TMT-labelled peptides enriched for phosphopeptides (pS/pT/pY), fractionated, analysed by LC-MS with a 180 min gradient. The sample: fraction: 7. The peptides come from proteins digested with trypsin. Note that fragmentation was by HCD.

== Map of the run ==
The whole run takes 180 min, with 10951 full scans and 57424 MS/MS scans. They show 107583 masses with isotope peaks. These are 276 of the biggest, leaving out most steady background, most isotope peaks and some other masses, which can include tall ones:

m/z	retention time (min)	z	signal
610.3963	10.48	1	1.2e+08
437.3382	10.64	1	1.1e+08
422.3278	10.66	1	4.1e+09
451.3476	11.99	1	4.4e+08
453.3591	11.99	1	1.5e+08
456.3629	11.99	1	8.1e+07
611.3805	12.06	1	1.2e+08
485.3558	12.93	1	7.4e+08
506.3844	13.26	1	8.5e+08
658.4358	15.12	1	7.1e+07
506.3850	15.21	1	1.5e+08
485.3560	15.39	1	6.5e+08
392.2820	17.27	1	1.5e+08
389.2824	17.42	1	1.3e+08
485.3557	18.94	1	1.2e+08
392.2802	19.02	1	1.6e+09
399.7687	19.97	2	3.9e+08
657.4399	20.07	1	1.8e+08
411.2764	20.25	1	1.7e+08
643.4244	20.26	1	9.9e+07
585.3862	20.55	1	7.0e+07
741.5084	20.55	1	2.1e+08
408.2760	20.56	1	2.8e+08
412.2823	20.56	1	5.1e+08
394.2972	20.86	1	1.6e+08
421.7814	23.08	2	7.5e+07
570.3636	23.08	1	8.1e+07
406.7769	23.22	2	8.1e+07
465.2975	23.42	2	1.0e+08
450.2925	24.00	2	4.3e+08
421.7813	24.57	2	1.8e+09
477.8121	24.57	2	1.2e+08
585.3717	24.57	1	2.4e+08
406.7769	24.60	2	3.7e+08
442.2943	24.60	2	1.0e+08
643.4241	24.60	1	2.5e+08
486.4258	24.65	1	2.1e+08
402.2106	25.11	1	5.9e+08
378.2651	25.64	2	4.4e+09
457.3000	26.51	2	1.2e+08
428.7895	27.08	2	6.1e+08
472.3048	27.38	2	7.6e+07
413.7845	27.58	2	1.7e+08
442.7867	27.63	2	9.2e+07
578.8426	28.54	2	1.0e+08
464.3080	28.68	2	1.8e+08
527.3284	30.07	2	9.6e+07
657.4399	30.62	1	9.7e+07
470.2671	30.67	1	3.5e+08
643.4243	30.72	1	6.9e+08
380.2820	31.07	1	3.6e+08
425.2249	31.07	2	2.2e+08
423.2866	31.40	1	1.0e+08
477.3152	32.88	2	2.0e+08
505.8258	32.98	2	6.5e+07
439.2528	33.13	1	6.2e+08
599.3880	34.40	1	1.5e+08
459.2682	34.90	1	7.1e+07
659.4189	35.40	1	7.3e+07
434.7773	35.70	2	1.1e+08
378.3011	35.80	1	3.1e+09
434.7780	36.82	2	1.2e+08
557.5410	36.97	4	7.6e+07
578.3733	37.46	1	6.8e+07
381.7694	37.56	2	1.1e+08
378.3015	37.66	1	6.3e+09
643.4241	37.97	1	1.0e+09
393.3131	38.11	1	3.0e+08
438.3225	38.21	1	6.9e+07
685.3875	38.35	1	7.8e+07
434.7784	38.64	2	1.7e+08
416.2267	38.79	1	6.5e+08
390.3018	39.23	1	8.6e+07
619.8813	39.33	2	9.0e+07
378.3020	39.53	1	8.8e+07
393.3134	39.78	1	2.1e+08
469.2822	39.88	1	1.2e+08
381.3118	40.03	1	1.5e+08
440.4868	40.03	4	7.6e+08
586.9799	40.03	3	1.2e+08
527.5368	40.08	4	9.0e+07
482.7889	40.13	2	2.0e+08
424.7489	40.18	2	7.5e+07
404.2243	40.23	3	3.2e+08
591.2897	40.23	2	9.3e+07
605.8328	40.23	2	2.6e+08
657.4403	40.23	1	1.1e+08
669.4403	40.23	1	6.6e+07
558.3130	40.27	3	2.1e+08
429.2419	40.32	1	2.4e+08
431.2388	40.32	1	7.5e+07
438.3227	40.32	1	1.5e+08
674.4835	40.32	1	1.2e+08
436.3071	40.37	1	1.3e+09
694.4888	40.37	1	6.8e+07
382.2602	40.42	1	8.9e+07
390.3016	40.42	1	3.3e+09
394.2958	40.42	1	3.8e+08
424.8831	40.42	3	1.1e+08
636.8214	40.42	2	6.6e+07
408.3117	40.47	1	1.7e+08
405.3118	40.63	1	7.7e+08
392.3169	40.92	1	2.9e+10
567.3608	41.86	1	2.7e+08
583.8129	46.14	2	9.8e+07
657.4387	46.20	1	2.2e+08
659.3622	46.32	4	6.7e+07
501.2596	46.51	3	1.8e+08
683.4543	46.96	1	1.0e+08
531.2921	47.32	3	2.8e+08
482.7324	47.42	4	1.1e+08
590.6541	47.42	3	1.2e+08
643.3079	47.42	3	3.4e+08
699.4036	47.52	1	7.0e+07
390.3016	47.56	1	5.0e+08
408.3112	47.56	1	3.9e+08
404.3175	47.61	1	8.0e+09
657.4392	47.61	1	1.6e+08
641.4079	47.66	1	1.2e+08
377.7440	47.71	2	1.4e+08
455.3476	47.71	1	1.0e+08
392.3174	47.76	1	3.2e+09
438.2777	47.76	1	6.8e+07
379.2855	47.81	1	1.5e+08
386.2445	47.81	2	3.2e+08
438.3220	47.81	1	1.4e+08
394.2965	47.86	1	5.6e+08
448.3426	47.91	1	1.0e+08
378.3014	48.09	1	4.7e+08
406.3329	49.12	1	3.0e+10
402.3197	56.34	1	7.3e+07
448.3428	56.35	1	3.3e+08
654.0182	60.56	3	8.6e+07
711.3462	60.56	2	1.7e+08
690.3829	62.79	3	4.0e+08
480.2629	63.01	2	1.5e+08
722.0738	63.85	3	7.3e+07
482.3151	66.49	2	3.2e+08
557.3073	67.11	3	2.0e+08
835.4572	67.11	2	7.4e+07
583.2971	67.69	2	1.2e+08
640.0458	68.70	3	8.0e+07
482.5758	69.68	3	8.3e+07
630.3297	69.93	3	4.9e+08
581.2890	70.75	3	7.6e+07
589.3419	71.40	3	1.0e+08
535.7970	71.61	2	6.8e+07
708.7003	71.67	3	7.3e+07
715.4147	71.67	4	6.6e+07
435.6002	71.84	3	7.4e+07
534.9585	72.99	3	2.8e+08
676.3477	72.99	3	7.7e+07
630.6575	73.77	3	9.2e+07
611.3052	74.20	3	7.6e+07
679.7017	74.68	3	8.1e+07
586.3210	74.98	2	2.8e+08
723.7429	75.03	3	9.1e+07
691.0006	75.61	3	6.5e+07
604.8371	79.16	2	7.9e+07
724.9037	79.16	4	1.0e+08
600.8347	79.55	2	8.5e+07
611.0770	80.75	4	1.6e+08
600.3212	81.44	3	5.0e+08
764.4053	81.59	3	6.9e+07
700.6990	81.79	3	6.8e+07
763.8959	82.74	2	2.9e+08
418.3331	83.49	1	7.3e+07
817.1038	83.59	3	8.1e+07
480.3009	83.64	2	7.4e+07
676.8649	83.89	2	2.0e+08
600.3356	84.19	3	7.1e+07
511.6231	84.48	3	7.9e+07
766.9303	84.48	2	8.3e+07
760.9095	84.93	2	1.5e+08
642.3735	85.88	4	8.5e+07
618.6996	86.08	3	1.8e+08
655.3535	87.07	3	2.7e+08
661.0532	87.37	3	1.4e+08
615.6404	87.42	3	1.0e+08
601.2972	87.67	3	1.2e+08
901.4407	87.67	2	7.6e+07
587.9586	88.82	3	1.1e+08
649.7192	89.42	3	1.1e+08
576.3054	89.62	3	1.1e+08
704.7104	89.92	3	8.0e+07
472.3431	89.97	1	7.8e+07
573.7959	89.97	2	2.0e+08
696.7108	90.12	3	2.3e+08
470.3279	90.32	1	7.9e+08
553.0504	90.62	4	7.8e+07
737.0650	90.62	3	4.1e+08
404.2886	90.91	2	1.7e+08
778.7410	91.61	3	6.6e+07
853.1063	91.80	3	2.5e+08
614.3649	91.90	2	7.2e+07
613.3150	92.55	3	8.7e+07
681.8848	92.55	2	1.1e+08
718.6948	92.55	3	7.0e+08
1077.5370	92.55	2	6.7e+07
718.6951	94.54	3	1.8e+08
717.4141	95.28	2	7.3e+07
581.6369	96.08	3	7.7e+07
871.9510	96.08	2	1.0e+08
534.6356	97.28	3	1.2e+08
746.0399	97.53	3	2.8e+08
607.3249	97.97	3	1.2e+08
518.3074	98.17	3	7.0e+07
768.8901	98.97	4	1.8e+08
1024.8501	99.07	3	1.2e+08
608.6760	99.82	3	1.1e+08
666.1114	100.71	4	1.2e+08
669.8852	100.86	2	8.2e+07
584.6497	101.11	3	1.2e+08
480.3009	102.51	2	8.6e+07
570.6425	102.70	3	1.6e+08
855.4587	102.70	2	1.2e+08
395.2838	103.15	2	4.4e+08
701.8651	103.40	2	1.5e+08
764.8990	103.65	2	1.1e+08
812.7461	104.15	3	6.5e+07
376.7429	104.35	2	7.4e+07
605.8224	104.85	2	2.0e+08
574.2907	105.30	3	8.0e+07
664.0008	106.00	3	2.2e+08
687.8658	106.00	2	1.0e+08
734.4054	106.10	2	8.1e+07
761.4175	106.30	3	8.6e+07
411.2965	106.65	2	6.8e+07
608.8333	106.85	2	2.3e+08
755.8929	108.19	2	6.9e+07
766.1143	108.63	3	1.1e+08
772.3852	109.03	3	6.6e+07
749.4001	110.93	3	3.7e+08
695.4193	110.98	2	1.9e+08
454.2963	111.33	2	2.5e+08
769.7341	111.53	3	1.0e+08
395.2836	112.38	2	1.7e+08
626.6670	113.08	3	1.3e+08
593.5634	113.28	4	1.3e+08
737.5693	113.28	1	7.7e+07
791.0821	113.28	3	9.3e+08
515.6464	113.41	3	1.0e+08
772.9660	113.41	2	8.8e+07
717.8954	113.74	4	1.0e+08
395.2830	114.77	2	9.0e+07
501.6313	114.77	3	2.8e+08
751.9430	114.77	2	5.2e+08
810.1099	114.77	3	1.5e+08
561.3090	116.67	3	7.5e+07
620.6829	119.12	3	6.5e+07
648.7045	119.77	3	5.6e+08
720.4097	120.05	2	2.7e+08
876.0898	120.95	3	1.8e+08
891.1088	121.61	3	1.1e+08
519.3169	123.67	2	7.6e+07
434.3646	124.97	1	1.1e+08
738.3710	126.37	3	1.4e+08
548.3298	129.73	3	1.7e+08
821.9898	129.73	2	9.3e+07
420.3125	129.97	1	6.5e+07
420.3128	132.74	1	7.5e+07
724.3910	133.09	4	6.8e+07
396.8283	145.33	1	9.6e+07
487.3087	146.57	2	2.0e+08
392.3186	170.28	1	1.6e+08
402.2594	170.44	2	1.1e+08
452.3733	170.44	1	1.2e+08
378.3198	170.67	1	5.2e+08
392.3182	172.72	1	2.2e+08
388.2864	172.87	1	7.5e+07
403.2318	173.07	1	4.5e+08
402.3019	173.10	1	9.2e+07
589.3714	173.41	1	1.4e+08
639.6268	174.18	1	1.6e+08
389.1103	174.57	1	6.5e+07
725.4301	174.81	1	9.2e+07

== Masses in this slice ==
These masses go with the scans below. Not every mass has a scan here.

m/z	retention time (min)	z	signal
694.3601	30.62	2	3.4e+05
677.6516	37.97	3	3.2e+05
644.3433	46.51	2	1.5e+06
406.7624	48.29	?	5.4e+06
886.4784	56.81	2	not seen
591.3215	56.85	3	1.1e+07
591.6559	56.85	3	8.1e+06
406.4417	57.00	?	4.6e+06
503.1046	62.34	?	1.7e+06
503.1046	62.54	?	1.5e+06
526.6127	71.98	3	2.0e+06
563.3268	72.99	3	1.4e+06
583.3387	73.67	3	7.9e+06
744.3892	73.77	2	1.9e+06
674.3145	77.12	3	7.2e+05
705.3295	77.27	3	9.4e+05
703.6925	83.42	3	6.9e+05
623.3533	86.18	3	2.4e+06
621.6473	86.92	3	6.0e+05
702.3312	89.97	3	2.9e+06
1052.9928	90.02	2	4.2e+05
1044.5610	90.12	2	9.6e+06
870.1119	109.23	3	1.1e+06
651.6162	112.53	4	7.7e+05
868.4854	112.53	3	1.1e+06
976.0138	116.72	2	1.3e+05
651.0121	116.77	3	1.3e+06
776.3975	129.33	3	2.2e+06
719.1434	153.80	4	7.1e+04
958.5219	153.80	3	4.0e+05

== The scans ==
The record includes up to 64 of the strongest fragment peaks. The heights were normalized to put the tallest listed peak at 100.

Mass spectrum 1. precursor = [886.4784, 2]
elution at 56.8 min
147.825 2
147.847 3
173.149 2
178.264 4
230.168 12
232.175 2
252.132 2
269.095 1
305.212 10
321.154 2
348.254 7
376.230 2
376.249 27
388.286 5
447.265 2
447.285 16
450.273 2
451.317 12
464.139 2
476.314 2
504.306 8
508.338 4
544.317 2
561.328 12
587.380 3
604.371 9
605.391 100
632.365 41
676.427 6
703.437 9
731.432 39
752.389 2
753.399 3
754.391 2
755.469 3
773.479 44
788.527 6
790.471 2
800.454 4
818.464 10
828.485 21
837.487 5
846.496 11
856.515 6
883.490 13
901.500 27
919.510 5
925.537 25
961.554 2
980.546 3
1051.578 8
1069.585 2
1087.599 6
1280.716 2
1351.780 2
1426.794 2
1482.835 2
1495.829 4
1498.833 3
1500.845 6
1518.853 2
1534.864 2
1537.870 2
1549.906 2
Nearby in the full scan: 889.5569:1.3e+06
Sequence: [TMTpro]-AAGGAVST[Phospho]PAPGK[TMTpro]
Confidence in the match: 99%
Assignments:
- 605.391: y3
- 773.479: y5
- 632.365: b5
- 731.432: b6
- 376.249: b1
- 901.500: b8-H3PO4
- 447.285: b2
- 451.317: y1
- 561.328: b4
- 818.464: b7
- 305.212: whole tag
- 604.371: a5
- 703.437: a6
- 504.306: b3
- 348.254: a1
- 676.427: y4
- 856.515: y6-H3PO4
- 837.487: precursor-H3PO4++
- 508.338: y2
- 800.454: b7-H2O
- 587.380: y3-H2O
- 1069.585: b10-H3PO4
- 790.471: a7
- 476.314: a3

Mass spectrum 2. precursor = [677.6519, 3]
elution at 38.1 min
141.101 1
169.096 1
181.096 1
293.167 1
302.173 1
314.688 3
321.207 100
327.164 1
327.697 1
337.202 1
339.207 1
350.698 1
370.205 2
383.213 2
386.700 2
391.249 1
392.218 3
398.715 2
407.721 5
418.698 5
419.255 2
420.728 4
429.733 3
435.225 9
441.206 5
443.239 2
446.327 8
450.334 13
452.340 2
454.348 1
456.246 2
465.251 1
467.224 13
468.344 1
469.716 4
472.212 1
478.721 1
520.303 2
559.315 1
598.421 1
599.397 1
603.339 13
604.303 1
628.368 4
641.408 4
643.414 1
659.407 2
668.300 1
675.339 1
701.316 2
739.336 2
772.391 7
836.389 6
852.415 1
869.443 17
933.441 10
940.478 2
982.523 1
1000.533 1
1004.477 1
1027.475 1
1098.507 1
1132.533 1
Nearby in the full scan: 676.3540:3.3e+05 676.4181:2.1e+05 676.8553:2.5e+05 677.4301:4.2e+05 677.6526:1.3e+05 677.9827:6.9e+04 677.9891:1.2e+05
Sequence: [TMTpro]-NTT[Phospho]PTGAAPPAGM[Oxidation]TSTR
Confidence in the match: 95%
Assignments:
- 869.443: y9-CH4SO
- 467.224: y9++
- 603.339: b3-H3PO4
- 933.441: y9
- 435.225: y9-CH4SO++
- 772.391: y8-CH4SO
- 836.389: y8
- 418.698: y8++
- 701.316: b3
- 940.478: y10-CH4SO
- 739.336: y7
- 419.255: b1
- 520.303: b2
- 386.700: y8-CH4SO++
- 1098.507: b8
- 675.339: y7-CH4SO
- 604.303: y6-CH4SO
- 1132.533: y12
- 327.164: int PTGA
- 1004.477: y10
- 668.300: y6
- 1000.533: b8-H3PO4
- 1027.475: b7

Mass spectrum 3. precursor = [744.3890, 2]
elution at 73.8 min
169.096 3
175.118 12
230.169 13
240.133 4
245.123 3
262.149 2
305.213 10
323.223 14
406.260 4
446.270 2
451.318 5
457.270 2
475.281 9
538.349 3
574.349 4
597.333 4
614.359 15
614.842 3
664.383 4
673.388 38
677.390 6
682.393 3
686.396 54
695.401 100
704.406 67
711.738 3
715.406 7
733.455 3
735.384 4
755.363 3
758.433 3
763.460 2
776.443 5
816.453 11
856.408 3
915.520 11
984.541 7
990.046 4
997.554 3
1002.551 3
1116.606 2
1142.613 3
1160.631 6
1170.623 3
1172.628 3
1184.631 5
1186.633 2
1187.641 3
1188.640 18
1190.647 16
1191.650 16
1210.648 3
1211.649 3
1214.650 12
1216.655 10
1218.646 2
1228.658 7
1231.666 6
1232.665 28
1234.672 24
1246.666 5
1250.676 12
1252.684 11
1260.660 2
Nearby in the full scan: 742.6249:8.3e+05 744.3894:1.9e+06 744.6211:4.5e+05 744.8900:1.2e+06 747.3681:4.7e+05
Sequence: [TMTpro]-TS[Phospho]VTTPAALSR
Confidence in the match: 98%
Assignments:
- 695.401: precursor-H3PO4++
- 614.359: y6
- 175.118: y1
- 915.520: y9
- 816.453: y8
- 305.213: whole tag
- 475.281: b2-H3PO4
- 984.541: y10-H3PO4
- 715.406: y7
- 776.443: b5-H3PO4
- 406.260: b1
- 735.384: precursor-H2O++
- 574.349: b3-H3PO4
- 597.333: y6-NH3
- 240.133: int PAA
- 245.123: y2-NH3
- 856.408: b5-H2O
- 755.363: b4-H2O
- 446.270: y4
- 262.149: y2

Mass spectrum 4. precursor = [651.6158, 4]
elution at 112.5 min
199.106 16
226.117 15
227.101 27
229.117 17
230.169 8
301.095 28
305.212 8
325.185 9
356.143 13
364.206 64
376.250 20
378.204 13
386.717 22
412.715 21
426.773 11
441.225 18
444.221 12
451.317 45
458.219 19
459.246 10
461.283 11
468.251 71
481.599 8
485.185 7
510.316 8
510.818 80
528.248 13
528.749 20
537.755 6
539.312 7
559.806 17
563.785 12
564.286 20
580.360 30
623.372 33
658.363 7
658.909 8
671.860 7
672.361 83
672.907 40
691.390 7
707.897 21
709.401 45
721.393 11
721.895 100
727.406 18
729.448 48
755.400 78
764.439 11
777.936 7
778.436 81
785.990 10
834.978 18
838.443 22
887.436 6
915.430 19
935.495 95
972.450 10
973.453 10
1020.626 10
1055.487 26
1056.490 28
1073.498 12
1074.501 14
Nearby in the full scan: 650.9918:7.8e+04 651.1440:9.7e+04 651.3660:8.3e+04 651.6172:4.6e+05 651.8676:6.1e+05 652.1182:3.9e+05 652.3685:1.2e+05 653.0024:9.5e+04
Sequence: [TMTpro]-K[TMTpro]DS[Phospho]VPQVLLPEEEK[TMTpro]
Confidence in the match: 98%
Assignments:
- 721.895: b7++
- 935.495: y5
- 672.361: b6++
- 778.436: b8++
- 510.818: b4-H3PO4++
- 468.251: y5++
- 729.448: b8-H3PO4++
- 709.401: y3
- 451.317: y1
- 672.907: b7-H3PO4++
- 623.372: b6-H3PO4++
- 580.360: y2
- 227.101: int PE
- 838.443: y4
- 834.978: b9++
- 559.806: b4++
- 199.106: int PE-CO
- 226.117: int PQ
- 356.143: int PEE
- 426.773: b2++
- 461.283: b3-H3PO4++
- 459.246: y5-H2O++
- 785.990: b9-H3PO4++
- 1020.626: b4-H3PO4
- 325.185: int VPQ
- 305.212: whole tag
- 691.390: y3-H2O
- 485.185: int PEEE

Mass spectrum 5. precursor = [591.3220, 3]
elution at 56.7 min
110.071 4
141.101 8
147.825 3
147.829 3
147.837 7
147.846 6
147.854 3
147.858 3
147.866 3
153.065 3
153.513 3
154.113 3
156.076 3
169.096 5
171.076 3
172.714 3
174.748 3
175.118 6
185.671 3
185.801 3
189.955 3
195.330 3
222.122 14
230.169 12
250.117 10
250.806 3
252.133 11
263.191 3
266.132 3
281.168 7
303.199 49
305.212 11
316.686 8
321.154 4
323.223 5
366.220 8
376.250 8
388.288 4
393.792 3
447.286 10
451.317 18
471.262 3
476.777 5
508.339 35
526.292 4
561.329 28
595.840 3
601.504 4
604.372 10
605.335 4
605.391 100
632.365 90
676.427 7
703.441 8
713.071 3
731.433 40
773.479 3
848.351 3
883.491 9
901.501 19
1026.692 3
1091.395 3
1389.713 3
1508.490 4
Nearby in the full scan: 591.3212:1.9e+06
The same neutral mass as scan 1, in a different charge state and at about the same time. Shared peaks include scan 1's b4, b5, b6, y1, y2, y3, y4 and y5.
Sequence: [TMTpro]-AAGGAVST[Phospho]PAPGK[TMTpro]
Confidence in the match: 80%
Other contenders: [TMTpro]-AAGGAVS[Phospho]TPAPGK[TMTpro], 15%
The doubt is over which residue is modified.
Assignments for the first candidate:
- 605.391: y3
- 632.365: b5
- 303.199: y3++
- 731.433: b6
- 508.339: y2
- 561.329: b4
- 901.501: b8-H3PO4
- 451.317: y1
- 305.212: whole tag
- 447.286: b2
- 604.372: a5
- 376.250: b1
- 703.441: a6
- 141.101: int PA-CO
- 676.427: y4
- 169.096: int PA
- 773.479: y5

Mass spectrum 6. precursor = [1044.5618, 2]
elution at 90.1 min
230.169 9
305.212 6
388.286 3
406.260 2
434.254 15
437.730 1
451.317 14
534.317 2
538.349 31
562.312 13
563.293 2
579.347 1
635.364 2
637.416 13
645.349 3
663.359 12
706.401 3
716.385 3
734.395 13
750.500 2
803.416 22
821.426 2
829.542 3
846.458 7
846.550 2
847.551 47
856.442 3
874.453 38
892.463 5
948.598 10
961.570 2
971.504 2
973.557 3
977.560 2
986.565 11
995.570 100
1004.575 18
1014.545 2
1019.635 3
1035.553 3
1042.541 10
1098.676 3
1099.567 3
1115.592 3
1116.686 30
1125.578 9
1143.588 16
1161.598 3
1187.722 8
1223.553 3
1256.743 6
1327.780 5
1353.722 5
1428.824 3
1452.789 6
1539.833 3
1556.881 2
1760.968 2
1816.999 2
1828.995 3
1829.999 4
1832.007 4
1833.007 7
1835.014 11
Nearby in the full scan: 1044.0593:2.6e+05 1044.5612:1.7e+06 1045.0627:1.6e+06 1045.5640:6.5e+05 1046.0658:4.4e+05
Sequence: unassigned

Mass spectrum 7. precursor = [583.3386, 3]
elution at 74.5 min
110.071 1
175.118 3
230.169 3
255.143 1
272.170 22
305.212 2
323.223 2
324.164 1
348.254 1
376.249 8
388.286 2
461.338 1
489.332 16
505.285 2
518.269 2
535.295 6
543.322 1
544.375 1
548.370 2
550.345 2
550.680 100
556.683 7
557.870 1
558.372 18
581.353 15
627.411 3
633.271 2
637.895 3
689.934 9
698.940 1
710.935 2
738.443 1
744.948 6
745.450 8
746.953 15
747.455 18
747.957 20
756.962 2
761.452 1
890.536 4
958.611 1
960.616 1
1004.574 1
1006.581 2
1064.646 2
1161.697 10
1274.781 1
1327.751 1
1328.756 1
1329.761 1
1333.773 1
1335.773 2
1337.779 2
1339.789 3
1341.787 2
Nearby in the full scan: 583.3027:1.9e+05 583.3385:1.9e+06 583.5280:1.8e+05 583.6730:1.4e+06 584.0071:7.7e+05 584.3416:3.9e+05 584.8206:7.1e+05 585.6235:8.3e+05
Sequence: [TMTpro]-ALPPK[TMTpro]PPS[Phospho]PR
Confidence in the match: 99%
Assignments:
- 550.680: precursor-H3PO4+++
- 272.170: y2
- 558.372: b5++
- 489.332: b2
- 581.353: y8-H3PO4++
- 1161.697: y8-H3PO4
- 689.934: b8-H3PO4++
- 376.249: b1
- 535.295: y5-H3PO4
- 175.118: y1
- 637.895: y9-H3PO4++
- 627.411: int PPK[TMTpro]
- 305.212: whole tag
- 1064.646: y7-H3PO4
- 633.271: y5
- 461.338: a2
- 348.254: a1
- 255.143: y2-NH3
- 1274.781: y9-H3PO4

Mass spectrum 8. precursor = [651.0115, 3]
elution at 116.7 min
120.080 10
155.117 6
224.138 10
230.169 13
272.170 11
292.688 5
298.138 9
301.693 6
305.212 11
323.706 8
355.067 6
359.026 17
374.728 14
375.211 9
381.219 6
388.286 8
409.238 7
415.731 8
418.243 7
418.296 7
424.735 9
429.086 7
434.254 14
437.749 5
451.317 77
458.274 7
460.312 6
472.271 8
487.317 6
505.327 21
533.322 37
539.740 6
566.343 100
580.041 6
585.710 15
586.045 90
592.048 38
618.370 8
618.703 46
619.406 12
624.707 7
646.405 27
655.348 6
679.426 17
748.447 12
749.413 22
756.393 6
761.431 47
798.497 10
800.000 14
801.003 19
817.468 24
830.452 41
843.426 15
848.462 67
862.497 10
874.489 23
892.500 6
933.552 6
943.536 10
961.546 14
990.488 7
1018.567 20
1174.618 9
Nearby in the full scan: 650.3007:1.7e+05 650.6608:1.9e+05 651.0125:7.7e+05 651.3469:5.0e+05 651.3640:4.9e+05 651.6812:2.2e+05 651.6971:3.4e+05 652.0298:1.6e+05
Sequence: [TMTpro]-EVLDSLGSS[Phospho]LDK[TMTpro]
Confidence in the match: 95%
Assignments:
- 566.343: y2
- 451.317: y1
- 848.462: b5
- 761.431: b4
- 830.452: b5-H2O
- 533.322: b2
- 646.405: b3
- 505.327: a2
- 1018.567: b7
- 679.426: y3
- 434.254: b1
- 374.728: y4-H3PO4++
- 961.546: b6
- 748.447: y4-H3PO4
- 305.212: whole tag
- 943.536: b6-H2O
- 1174.618: b9-H3PO4
- 418.243: y5-H3PO4++
- 892.500: y6-H3PO4
- 933.552: a6

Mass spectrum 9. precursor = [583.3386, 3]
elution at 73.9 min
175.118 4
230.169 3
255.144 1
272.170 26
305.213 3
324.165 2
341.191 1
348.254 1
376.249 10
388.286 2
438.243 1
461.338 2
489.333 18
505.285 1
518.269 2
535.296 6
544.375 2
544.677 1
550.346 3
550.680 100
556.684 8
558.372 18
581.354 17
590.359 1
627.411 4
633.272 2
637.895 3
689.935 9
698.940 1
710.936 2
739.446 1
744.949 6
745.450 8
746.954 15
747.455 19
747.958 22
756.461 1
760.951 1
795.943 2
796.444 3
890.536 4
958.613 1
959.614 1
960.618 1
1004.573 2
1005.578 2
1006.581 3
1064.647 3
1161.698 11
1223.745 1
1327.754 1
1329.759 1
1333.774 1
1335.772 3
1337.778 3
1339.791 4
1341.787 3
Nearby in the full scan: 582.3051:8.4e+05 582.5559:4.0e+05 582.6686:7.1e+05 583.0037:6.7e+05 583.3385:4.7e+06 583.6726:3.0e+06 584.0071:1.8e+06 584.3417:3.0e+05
The same precursor as scan 7. The peaks in common include scan 7's b1, b2, b5++, y1, y2 and y5.
Sequence: [TMTpro]-ALPPK[TMTpro]PPS[Phospho]PR
Confidence in the match: 99%
Assignments:
- 550.680: precursor-H3PO4+++
- 272.170: y2
- 558.372: b5++
- 489.333: b2
- 581.354: y8-H3PO4++
- 1161.698: y8-H3PO4
- 376.249: b1
- 689.935: b8-H3PO4++
- 535.296: y5-H3PO4
- 175.118: y1
- 627.411: int PPK[TMTpro]
- 637.895: y9-H3PO4++
- 305.213: whole tag
- 1064.647: y7-H3PO4
- 633.272: y5
- 461.338: a2
- 348.254: a1
- 341.191: y3-H3PO4
- 255.144: y2-NH3
- 438.243: y4-H3PO4

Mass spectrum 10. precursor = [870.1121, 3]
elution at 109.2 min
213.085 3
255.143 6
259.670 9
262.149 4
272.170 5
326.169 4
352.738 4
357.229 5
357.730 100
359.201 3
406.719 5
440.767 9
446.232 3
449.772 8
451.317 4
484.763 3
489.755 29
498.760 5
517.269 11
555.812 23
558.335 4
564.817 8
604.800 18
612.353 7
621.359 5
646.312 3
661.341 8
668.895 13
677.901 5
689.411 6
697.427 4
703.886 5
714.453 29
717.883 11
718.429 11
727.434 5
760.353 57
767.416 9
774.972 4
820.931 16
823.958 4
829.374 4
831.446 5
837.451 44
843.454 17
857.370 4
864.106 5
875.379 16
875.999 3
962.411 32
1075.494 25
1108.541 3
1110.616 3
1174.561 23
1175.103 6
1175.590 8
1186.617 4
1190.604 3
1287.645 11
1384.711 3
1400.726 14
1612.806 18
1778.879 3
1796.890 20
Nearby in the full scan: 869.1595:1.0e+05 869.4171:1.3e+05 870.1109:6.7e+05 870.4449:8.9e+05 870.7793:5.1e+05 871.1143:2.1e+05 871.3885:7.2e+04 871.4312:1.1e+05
Sequence: [TMTpro]-GRLT[Phospho]PSPDIIVLSDNEASSPR
Confidence in the match: 98%
Assignments:
- 357.730: b4-H3PO4++
- 760.353: y7
- 837.451: precursor-H3PO4+++
- 962.411: y9
- 714.453: b4-H3PO4
- 489.755: b6-H2O++
- 1075.494: y10
- 1174.561: y11
- 555.812: b8-H3PO4++
- 1796.890: y17
- 604.800: b8++
- 1612.806: y15
- 875.379: y8
- 1400.726: y13
- 668.895: b10-H3PO4++
- 718.429: b11-H3PO4++
- 717.883: b10++
- 517.269: y5
- 1287.645: y12
- 767.416: b11++
- 259.670: b2++
- 661.341: b9++
- 449.772: b6-H3PO4++
- 612.353: b9-H3PO4++
- 255.143: y2-NH3
- 498.760: b6++
- 406.719: b4++
- 864.106: precursor-H2O+++
- 272.170: y2
- 326.169: int PDI
- 774.972: b12-H3PO4++
- 823.958: b12++
- 857.370: y8-H2O
- 646.312: y6
- 875.999: b14-H3PO4++
- 446.232: y4
- 213.085: int PD
- 359.201: y3
- 1110.616: b8-H3PO4
- 1778.879: y17-H2O

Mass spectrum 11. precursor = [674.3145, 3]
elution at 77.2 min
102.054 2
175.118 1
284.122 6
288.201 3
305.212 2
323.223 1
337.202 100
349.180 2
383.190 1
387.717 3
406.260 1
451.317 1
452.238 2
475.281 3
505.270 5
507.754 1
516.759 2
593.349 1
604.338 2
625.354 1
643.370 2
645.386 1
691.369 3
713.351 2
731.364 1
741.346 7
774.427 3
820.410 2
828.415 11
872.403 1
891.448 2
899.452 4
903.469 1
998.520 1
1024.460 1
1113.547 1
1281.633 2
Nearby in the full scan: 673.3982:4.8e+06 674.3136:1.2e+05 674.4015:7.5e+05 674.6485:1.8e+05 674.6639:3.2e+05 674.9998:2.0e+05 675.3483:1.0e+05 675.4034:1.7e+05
Sequence: [TMTpro]-TLS[Phospho]GEEEAESVGVSSR
Confidence in the match: 85%
Other contenders: other, 15%
Assignments:
- 505.270: y5
- 691.369: y7
- 774.427: b5-H3PO4
- 820.410: y8
- 891.448: y9
- 604.338: y6
- 349.180: y3
- 305.212: whole tag
- 102.054: imm. E
- 903.469: b6-H3PO4
- 645.386: b4-H3PO4
- 175.118: y1
- 872.403: b5
- 406.260: b1

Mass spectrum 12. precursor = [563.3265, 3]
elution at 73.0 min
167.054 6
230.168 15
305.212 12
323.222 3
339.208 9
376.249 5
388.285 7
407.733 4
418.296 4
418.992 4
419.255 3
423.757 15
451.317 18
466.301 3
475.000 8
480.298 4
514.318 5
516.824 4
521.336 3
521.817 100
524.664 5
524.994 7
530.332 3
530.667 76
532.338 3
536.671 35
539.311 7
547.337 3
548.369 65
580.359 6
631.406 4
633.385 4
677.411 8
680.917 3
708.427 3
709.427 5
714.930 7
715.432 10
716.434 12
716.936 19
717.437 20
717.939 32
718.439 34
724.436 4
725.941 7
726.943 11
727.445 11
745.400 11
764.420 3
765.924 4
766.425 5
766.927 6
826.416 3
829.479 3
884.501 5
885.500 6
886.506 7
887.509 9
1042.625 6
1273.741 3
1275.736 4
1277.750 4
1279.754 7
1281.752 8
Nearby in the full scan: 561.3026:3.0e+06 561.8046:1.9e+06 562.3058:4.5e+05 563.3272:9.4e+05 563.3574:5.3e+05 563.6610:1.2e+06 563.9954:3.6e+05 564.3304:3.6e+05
Sequence: [TMTpro]-NLTGRLT[Phospho]PK[TMTpro]
Confidence in the match: 99%
Assignments:
- 521.817: b7-H3PO4++
- 530.667: precursor-H3PO4+++
- 548.369: y2
- 451.317: y1
- 423.757: b5++
- 305.212: whole tag
- 1042.625: b7-H3PO4
- 633.385: b3
- 631.406: y3-H3PO4
- 480.298: b6++
- 532.338: b2
- 419.255: b1
- 829.479: b5-NH3

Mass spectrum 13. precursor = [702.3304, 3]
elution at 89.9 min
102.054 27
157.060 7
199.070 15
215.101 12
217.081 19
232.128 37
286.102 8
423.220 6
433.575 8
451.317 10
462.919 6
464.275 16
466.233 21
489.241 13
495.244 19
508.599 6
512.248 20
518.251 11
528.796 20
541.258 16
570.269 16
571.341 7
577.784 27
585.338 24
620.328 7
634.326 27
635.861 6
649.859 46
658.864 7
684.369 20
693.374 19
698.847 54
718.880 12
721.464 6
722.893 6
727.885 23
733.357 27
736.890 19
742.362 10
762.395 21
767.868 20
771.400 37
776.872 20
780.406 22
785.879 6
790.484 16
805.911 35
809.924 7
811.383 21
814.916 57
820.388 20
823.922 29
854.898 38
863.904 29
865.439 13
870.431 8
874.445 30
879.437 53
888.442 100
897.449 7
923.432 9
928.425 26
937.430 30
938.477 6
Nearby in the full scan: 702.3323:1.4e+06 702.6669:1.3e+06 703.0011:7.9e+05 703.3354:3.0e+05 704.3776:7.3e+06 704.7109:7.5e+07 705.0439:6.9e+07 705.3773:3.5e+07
Sequence: [TMTpro]-FRIS[Phospho]HELESSSSEVN
Confidence in the match: 98%
Assignments:
- 888.442: b13-H3PO4++
- 698.847: b8++
- 649.859: b8-H3PO4++
- 232.128: y2
- 937.430: b13++
- 863.904: b12-H2O++
- 823.922: b12-H3PO4++
- 733.357: b9-H2O++
- 577.784: b6++
- 102.054: imm. E
- 634.326: b7++
- 928.425: b13-H2O++
- 585.338: b7-H3PO4++
- 780.406: b11-H3PO4++
- 820.388: b11-H2O++
- 528.796: b6-H3PO4++
- 776.872: b10-H2O++
- 736.890: b10-H3PO4++
- 693.374: b9-H3PO4++
- 217.081: int ES
- 464.275: b5-H3PO4++
- 790.484: b4-H3PO4
- 199.070: int ES-H2O
- 215.101: y2-NH3
- 742.362: b9++
- 785.879: b10++
- 721.464: b3

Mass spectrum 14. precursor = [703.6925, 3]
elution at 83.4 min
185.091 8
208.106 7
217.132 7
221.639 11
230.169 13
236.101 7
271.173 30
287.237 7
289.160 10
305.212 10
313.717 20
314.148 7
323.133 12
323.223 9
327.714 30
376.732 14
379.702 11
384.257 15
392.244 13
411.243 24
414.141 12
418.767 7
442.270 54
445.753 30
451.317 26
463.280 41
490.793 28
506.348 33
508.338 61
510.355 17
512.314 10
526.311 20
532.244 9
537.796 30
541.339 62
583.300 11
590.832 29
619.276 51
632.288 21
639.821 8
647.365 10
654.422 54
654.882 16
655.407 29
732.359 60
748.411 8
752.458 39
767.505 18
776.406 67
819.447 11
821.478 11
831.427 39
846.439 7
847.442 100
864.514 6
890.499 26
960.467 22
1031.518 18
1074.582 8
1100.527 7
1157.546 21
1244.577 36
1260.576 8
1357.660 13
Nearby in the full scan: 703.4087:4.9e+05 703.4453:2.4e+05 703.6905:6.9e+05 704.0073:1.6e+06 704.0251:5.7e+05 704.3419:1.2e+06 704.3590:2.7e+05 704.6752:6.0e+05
Sequence: [TMTpro]-HVILSGS[Phospho]AEVISNEGGR
Confidence in the match: 90%
Other contenders: [TMTpro]-HVILS[Phospho]GSAEVISNEGGR, 10%
The doubt is over which residue is modified.
Assignments for the first candidate:
- 541.339: b2
- 732.359: y7
- 654.422: b3
- 442.270: b1
- 619.276: y6
- 831.427: y8
- 1244.577: y13-H3PO4
- 271.173: b2++
- 327.714: b3++
- 590.832: b9-H3PO4++
- 490.793: b7-H3PO4++
- 960.467: y9
- 1157.546: y12-H3PO4
- 526.311: b8-H3PO4++
- 767.505: b4
- 384.257: b4++
- 1357.660: y14-H3PO4
- 221.639: b1++
- 305.212: whole tag
- 289.160: y3
- 532.244: y5
- 639.821: b9++
- 846.439: b13++
- 1100.527: y11-H3PO4
- 418.767: b5-H2O++

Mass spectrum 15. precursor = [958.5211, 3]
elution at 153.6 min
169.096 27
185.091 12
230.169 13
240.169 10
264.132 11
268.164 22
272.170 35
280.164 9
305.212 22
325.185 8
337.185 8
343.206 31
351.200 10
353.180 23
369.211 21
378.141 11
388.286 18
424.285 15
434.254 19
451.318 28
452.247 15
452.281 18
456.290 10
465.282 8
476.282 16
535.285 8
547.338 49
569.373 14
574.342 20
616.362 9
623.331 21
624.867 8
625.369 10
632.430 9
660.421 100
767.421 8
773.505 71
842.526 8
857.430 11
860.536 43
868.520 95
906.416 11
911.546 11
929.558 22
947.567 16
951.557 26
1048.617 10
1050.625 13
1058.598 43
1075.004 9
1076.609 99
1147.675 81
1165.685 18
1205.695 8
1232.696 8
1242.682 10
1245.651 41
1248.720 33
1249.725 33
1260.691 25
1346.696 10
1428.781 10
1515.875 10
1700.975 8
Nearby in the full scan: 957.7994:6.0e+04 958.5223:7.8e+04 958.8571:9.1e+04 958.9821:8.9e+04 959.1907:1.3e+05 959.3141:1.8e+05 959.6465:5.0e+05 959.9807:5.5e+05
Sequence: [TMTpro]-ELILSSEPSPAVTPVT[Phospho]PTTLIAPR
Confidence in the match: 99%
Assignments:
- 660.421: b3
- 1076.609: b7
- 868.520: y8
- 1147.675: y11-H3PO4
- 773.505: b4
- 547.338: b2
- 860.536: b5
- 1058.598: b7-H2O
- 1245.651: y11
- 272.170: y2
- 1249.725: y12-H3PO4 M+1
- 1248.720: y12-H3PO4
- 343.206: y3
- 169.096: int PA
- 951.557: y9-H3PO4
- 1260.691: b9
- 353.180: int PSPA
- 929.558: b6-H2O
- 305.212: whole tag
- 268.164: int PAV
- 623.331: y11++
- 369.211: int PAVT
- 574.342: y11-H3PO4++
- 434.254: b1
- 476.282: y9-H3PO4++
- 947.567: b6
- 452.247: int PSPAV
- 569.373: y5
- 1050.625: y10-H3PO4
- 185.091: int PS
- 378.141: int PVT[Phospho]
- 1242.682: b9-H2O
- 1428.781: b11
- 1346.696: y12
- 1515.875: y15-H3PO4
- 456.290: y4
- 1048.617: a7
- 625.369: y12-H3PO4++ M+1
- 632.430: a3
- 842.526: b5-H2O
- 624.867: y12-H3PO4++
- 1232.696: a9

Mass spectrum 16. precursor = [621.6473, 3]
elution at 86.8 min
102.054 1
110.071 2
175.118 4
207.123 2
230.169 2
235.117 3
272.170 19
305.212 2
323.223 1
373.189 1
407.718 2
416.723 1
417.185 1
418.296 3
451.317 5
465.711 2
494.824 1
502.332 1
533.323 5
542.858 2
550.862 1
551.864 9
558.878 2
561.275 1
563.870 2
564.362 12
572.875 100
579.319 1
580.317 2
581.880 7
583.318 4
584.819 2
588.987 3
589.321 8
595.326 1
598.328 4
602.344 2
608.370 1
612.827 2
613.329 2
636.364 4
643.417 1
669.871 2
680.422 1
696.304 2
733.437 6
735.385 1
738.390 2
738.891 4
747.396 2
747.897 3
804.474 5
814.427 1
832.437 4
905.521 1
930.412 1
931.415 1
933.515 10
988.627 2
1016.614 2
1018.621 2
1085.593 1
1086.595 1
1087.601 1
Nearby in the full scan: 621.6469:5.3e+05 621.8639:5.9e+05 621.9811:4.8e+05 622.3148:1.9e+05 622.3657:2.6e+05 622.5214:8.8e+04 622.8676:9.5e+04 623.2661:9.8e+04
Sequence: [TMTpro]-LDSLAEPHGLSS[Phospho]PR
Confidence in the match: 90%
Other contenders: [TMTpro]-LDSLAEPHGLS[Phospho]SPR, 5%
The doubt is over which residue is modified.
Assignments for the first candidate:
- 272.170: y2
- 933.515: b6
- 733.437: b4
- 533.323: b2
- 804.474: b5
- 175.118: y1
- 598.328: y6-H3PO4
- 832.437: y8-H3PO4
- 418.296: b1
- 588.987: precursor-H3PO4+++
- 747.897: b12-H3PO4++ M+1
- 696.304: y6
- 613.329: b9++ M+1
- 612.827: b9++
- 602.344: b3-H2O
- 110.071: imm. H
- 305.212: whole tag
- 465.711: y8++
- 747.396: b12-H3PO4++
- 416.723: y8-H3PO4++
- 102.054: imm. E
- 417.185: y7++
- 735.385: y7-H3PO4
- 931.415: y8 M+1
- 905.521: a6
- 930.412: y8

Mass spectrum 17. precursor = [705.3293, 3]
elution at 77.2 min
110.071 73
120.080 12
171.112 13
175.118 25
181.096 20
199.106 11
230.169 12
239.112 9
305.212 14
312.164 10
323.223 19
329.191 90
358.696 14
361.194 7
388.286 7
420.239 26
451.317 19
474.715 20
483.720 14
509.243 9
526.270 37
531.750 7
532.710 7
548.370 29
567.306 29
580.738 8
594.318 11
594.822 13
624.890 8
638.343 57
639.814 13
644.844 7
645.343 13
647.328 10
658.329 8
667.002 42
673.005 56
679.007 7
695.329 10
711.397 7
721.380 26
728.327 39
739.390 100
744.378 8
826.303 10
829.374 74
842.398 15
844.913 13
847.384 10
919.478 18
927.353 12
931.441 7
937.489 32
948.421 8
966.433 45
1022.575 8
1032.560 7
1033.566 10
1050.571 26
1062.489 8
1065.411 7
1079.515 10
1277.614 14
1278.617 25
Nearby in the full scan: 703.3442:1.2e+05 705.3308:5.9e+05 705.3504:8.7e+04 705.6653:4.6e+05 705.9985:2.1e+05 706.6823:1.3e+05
Sequence: [TMTpro]-DFATPTLHTSDQS[Phospho]PGR
Confidence in the match: 95%
Assignments:
- 739.390: b4
- 329.191: y3
- 829.374: y8-H3PO4
- 110.071: imm. H
- 638.343: b3
- 966.433: y9-H3PO4
- 728.327: y7-H3PO4
- 526.270: y5-H3PO4
- 937.489: b6
- 567.306: b2
- 420.239: b1
- 1050.571: b7
- 721.380: b4-H2O
- 175.118: y1
- 181.096: int TP-H2O
- 919.478: b6-H2O
- 1277.614: y12-H3PO4
- 483.720: y9-H3PO4++
- 305.212: whole tag
- 594.822: b8++ M+1
- 171.112: int TP-CO
- 120.080: imm. F
- 927.353: y8
- 594.318: b8++
- 199.106: int TP
- 826.303: y7
- 312.164: y3-NH3
- 1079.515: y10-H3PO4
- 239.112: int HT
- 1022.575: a7
- 580.738: y10-NH3++
- 711.397: a4
- 532.710: y9++
- 1032.560: b7-H2O
- 644.844: b9++

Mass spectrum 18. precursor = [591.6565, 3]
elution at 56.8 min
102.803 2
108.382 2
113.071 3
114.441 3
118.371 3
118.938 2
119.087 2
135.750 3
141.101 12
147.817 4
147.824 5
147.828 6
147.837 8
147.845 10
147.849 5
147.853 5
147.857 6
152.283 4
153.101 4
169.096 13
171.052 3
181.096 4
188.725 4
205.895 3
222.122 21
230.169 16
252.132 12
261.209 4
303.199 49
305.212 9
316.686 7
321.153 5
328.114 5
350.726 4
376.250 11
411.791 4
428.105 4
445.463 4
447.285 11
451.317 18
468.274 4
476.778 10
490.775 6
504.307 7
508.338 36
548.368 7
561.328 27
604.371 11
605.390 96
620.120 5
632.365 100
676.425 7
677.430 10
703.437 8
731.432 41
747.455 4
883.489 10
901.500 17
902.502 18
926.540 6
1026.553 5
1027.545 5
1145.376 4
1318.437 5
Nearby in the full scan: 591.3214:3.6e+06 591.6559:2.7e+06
Sequence: [TMTpro]-AAGGAVST[Phospho]PAPGK[TMTpro] at M+1
Confidence in the match: 80%
Other contenders: [TMTpro]-AAGGAVS[Phospho]TPAPGK[TMTpro] at M+1, 20%
The doubt is over which residue is modified.
Assignments for the first candidate:
- 632.365: b5
- 605.390: y3
- 303.199: y3++
- 731.432: b6
- 508.338: y2
- 561.328: b4
- 451.317: y1
- 902.502: b8-H3PO4 M+1
- 901.500: b8-H3PO4
- 169.096: int PA
- 141.101: int PA-CO
- 376.250: b1
- 447.285: b2
- 604.371: a5
- 677.430: y4 M+1
- 305.212: whole tag
- 703.437: a6
- 504.307: b3
- 676.425: y4

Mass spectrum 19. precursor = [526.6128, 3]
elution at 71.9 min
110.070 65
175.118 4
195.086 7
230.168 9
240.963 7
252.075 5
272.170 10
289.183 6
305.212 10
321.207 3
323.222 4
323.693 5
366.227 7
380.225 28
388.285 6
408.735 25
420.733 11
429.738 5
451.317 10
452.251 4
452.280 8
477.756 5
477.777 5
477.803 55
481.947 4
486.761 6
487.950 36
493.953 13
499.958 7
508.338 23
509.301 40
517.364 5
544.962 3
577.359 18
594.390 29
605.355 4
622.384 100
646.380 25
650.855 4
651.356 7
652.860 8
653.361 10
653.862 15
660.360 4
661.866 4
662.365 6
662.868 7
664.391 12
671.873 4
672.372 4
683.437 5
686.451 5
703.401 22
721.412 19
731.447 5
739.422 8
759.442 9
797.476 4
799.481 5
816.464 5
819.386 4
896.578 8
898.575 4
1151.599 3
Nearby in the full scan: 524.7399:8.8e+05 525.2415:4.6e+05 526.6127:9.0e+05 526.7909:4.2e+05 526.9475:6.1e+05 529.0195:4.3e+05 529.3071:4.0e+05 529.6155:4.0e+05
Sequence: [TMTpro]-FGLHGSS[Phospho]GK[TMTpro]
Confidence in the match: 99%
Assignments:
- 622.384: b3
- 110.070: imm. H
- 509.301: b2
- 594.390: a3
- 380.225: b4++
- 408.735: b5++
- 508.338: y2
- 721.412: y5-H3PO4
- 577.359: y3-H3PO4
- 493.953: precursor-H3PO4+++
- 664.391: y4-H3PO4
- 451.317: y1
- 305.212: whole tag
- 759.442: b4
- 452.280: b1
- 195.086: int HG
- 486.761: b7-H3PO4++
- 289.183: y3-H3PO4++
- 816.464: b5
- 429.738: y6-H3PO4++
- 731.447: a4
- 452.251: b6++
- 819.386: y5

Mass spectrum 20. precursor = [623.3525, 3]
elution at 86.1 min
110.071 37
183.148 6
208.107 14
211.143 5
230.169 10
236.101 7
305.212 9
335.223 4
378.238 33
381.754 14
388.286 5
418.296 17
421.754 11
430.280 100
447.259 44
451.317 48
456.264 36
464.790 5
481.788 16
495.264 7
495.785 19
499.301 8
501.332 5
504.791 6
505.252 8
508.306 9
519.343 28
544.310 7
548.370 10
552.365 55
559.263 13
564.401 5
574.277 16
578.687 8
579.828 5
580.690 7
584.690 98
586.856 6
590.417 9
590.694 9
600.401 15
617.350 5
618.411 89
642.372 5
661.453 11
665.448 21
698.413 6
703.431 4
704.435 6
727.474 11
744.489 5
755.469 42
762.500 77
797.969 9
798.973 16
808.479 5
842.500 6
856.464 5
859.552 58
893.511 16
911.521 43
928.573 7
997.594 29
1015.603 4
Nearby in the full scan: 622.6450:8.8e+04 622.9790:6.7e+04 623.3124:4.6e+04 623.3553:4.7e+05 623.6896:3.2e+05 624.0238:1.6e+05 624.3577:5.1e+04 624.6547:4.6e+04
Sequence: [TMTpro]-ITVHSS[Phospho]PPLTK[TMTpro]
Confidence in the match: 99%
Assignments:
- 430.280: y5++
- 618.411: b3
- 762.500: y4
- 859.552: y5
- 552.365: y2
- 451.317: y1
- 911.521: b6-H3PO4
- 755.469: b4
- 110.071: imm. H
- 456.264: b6-H3PO4++
- 378.238: b4++
- 519.343: b2
- 665.448: y3
- 418.296: b1
- 600.401: b3-H2O
- 381.754: y4++
- 421.754: b5++
- 727.474: a4
- 305.212: whole tag
- 508.306: y7-H3PO4++
- 590.417: a3
- 590.694: precursor-H3PO4+++
- 505.252: b6++
- 928.573: y6-H3PO4
- 183.148: int PL-CO
- 504.791: b7-H3PO4++
- 842.500: b5
- 617.350: precursor-H2O+++
- 464.790: y6-H3PO4++
- 501.332: b2-H2O
- 744.489: y4-H2O
- 211.143: int PL
- 1015.603: y7-H3PO4

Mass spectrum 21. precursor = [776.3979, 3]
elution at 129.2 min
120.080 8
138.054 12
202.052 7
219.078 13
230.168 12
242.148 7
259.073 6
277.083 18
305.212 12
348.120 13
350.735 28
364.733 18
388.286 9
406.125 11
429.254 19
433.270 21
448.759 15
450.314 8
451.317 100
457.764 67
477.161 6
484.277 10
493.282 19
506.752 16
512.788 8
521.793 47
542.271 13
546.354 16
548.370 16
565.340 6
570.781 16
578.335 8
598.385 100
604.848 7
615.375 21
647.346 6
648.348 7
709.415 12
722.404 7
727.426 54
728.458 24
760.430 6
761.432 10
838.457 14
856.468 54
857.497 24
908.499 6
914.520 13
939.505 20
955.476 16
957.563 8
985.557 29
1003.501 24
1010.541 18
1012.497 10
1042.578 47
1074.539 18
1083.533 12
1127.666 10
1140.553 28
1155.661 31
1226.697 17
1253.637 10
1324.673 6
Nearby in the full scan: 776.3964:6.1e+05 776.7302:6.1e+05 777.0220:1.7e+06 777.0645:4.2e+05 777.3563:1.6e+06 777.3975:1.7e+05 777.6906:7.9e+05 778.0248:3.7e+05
Sequence: [TMTpro]-QLS[Phospho]LEGAGLAM[Oxidation]EEFK[TMTpro]
Confidence in the match: 99%
Assignments:
- 451.317: y1
- 598.385: y2
- 856.468: y4
- 727.426: y3
- 1042.578: b8-H3PO4
- 1155.661: b9-H3PO4
- 985.557: b7-H3PO4
- 1140.553: b8
- 857.497: b5-H3PO4
- 728.458: b4-H3PO4
- 1003.501: y5
- 615.375: b3-H3PO4
- 433.270: b1
- 939.505: y5-CH4SO
- 277.083: int M[Oxidation]E
- 1074.539: y6
- 1010.541: y6-CH4SO
- 1226.697: b10-H3PO4
- 955.476: b5
- 546.354: b2
- 838.457: y4-H2O
- 914.520: b6-H3PO4
- 219.078: int AM[Oxidation]
- 348.120: int AM[Oxidation]E
- 709.415: y3-H2O
- 1083.533: b7
- 305.212: whole tag
- 406.125: int M[Oxidation]EE
- 1253.637: b9
- 1012.497: b6
- 120.080: imm. F
- 242.148: int AGL
- 1324.673: b10
- 259.073: int M[Oxidation]E-H2O
- 477.161: int AM[Oxidation]EE

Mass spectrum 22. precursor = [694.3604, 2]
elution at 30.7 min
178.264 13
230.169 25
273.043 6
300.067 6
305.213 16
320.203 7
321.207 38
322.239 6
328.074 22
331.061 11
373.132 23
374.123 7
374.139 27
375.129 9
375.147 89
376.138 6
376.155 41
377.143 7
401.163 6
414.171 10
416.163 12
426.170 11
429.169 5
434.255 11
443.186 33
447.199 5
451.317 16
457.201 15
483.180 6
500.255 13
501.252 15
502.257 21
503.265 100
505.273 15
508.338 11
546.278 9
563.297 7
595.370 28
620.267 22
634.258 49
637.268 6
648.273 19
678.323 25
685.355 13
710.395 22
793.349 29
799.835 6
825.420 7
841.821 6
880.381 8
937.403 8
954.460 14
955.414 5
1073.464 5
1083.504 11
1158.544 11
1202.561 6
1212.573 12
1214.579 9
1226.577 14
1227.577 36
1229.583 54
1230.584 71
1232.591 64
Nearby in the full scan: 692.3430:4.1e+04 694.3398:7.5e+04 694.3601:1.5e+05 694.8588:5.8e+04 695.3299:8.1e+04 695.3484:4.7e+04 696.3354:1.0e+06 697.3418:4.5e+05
Sequence: [TMTpro]-EEDDSGK[TMTpro]
Confidence in the match: 99%
Assignments:
- 793.349: b4
- 595.370: y3
- 678.323: b3
- 710.395: y4
- 305.213: whole tag
- 451.317: y1
- 954.460: y6
- 685.355: precursor-H2O++
- 434.255: b1
- 508.338: y2
- 937.403: b6
- 880.381: b5
- 563.297: b2
- 825.420: y5

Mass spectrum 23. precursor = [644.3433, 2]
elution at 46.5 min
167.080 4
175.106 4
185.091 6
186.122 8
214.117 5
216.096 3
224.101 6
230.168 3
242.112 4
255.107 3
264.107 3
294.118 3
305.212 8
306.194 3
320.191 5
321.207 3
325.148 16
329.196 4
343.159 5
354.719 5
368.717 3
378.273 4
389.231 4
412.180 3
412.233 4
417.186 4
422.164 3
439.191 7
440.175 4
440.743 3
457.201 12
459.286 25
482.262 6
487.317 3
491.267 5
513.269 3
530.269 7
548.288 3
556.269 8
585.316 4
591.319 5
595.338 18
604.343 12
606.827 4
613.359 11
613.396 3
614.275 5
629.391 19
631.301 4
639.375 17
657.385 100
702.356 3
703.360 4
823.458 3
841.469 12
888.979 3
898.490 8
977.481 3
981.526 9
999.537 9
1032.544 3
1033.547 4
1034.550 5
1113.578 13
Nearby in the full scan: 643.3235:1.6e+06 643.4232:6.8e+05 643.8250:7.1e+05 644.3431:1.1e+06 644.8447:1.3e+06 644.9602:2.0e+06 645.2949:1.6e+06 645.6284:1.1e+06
Sequence: [TMTpro]-PGPTPSGTNVG
Confidence in the match: 99%
Assignments:
- 657.385: b4
- 459.286: b2
- 629.391: a4
- 639.375: b4-H2O
- 1113.578: b9
- 457.201: int PSGTN
- 841.469: b6
- 981.526: b8-H2O
- 999.537: b8
- 556.269: int PSGTNV
- 898.490: b7
- 186.122: int NV-CO
- 305.212: whole tag
- 224.101: int PSG-H2O
- 185.091: int PS
- 214.117: int NV
- 614.275: y7-NH3
- 343.159: int TPSG
- 175.106: y2
- 242.112: int PSG
- 631.301: y7
- 167.080: int PS-H2O
- 823.458: b6-H2O
- 216.096: int TN

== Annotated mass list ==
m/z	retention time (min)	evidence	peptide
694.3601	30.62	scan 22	[TMTpro]-EEDDSGK[TMTpro]
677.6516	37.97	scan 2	[TMTpro]-NTT[Phospho]PTGAAPPAGM[Oxidation]TSTR
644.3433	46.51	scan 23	[TMTpro]-PGPTPSGTNVG
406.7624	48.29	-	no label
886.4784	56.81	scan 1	[TMTpro]-AAGGAVST[Phospho]PAPGK[TMTpro]
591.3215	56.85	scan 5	[TMTpro]-AAGGAVST[Phospho]PAPGK[TMTpro] (site uncertain)
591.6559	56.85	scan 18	[TMTpro]-AAGGAVST[Phospho]PAPGK[TMTpro] at M+1 (site uncertain)
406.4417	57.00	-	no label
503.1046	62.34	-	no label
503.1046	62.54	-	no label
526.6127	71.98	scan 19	[TMTpro]-FGLHGSS[Phospho]GK[TMTpro]
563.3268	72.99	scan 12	[TMTpro]-NLTGRLT[Phospho]PK[TMTpro]
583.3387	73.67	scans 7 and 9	[TMTpro]-ALPPK[TMTpro]PPS[Phospho]PR
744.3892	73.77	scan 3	[TMTpro]-TS[Phospho]VTTPAALSR
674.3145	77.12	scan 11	[TMTpro]-TLS[Phospho]GEEEAESVGVSSR
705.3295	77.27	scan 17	[TMTpro]-DFATPTLHTSDQS[Phospho]PGR
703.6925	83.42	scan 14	[TMTpro]-HVILSGS[Phospho]AEVISNEGGR (site uncertain)
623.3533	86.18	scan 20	[TMTpro]-ITVHSS[Phospho]PPLTK[TMTpro]
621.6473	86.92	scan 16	[TMTpro]-LDSLAEPHGLSS[Phospho]PR (site uncertain)
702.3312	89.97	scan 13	[TMTpro]-FRIS[Phospho]HELESSSSEVN
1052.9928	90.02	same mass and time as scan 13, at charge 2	[TMTpro]-FRIS[Phospho]HELESSSSEVN
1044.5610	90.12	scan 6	no label
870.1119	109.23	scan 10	[TMTpro]-GRLT[Phospho]PSPDIIVLSDNEASSPR
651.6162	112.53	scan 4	[TMTpro]-K[TMTpro]DS[Phospho]VPQVLLPEEEK[TMTpro]
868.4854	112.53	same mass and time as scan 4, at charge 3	[TMTpro]-K[TMTpro]DS[Phospho]VPQVLLPEEEK[TMTpro]
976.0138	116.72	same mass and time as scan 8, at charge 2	[TMTpro]-EVLDSLGSS[Phospho]LDK[TMTpro]
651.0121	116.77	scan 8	[TMTpro]-EVLDSLGSS[Phospho]LDK[TMTpro]
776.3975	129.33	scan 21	[TMTpro]-QLS[Phospho]LEGAGLAM[Oxidation]EEFK[TMTpro]
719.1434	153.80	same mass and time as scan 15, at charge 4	[TMTpro]-ELILSSEPSPAVTPVT[Phospho]PTTLIAPR
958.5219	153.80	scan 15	[TMTpro]-ELILSSEPSPAVTPVT[Phospho]PTTLIAPR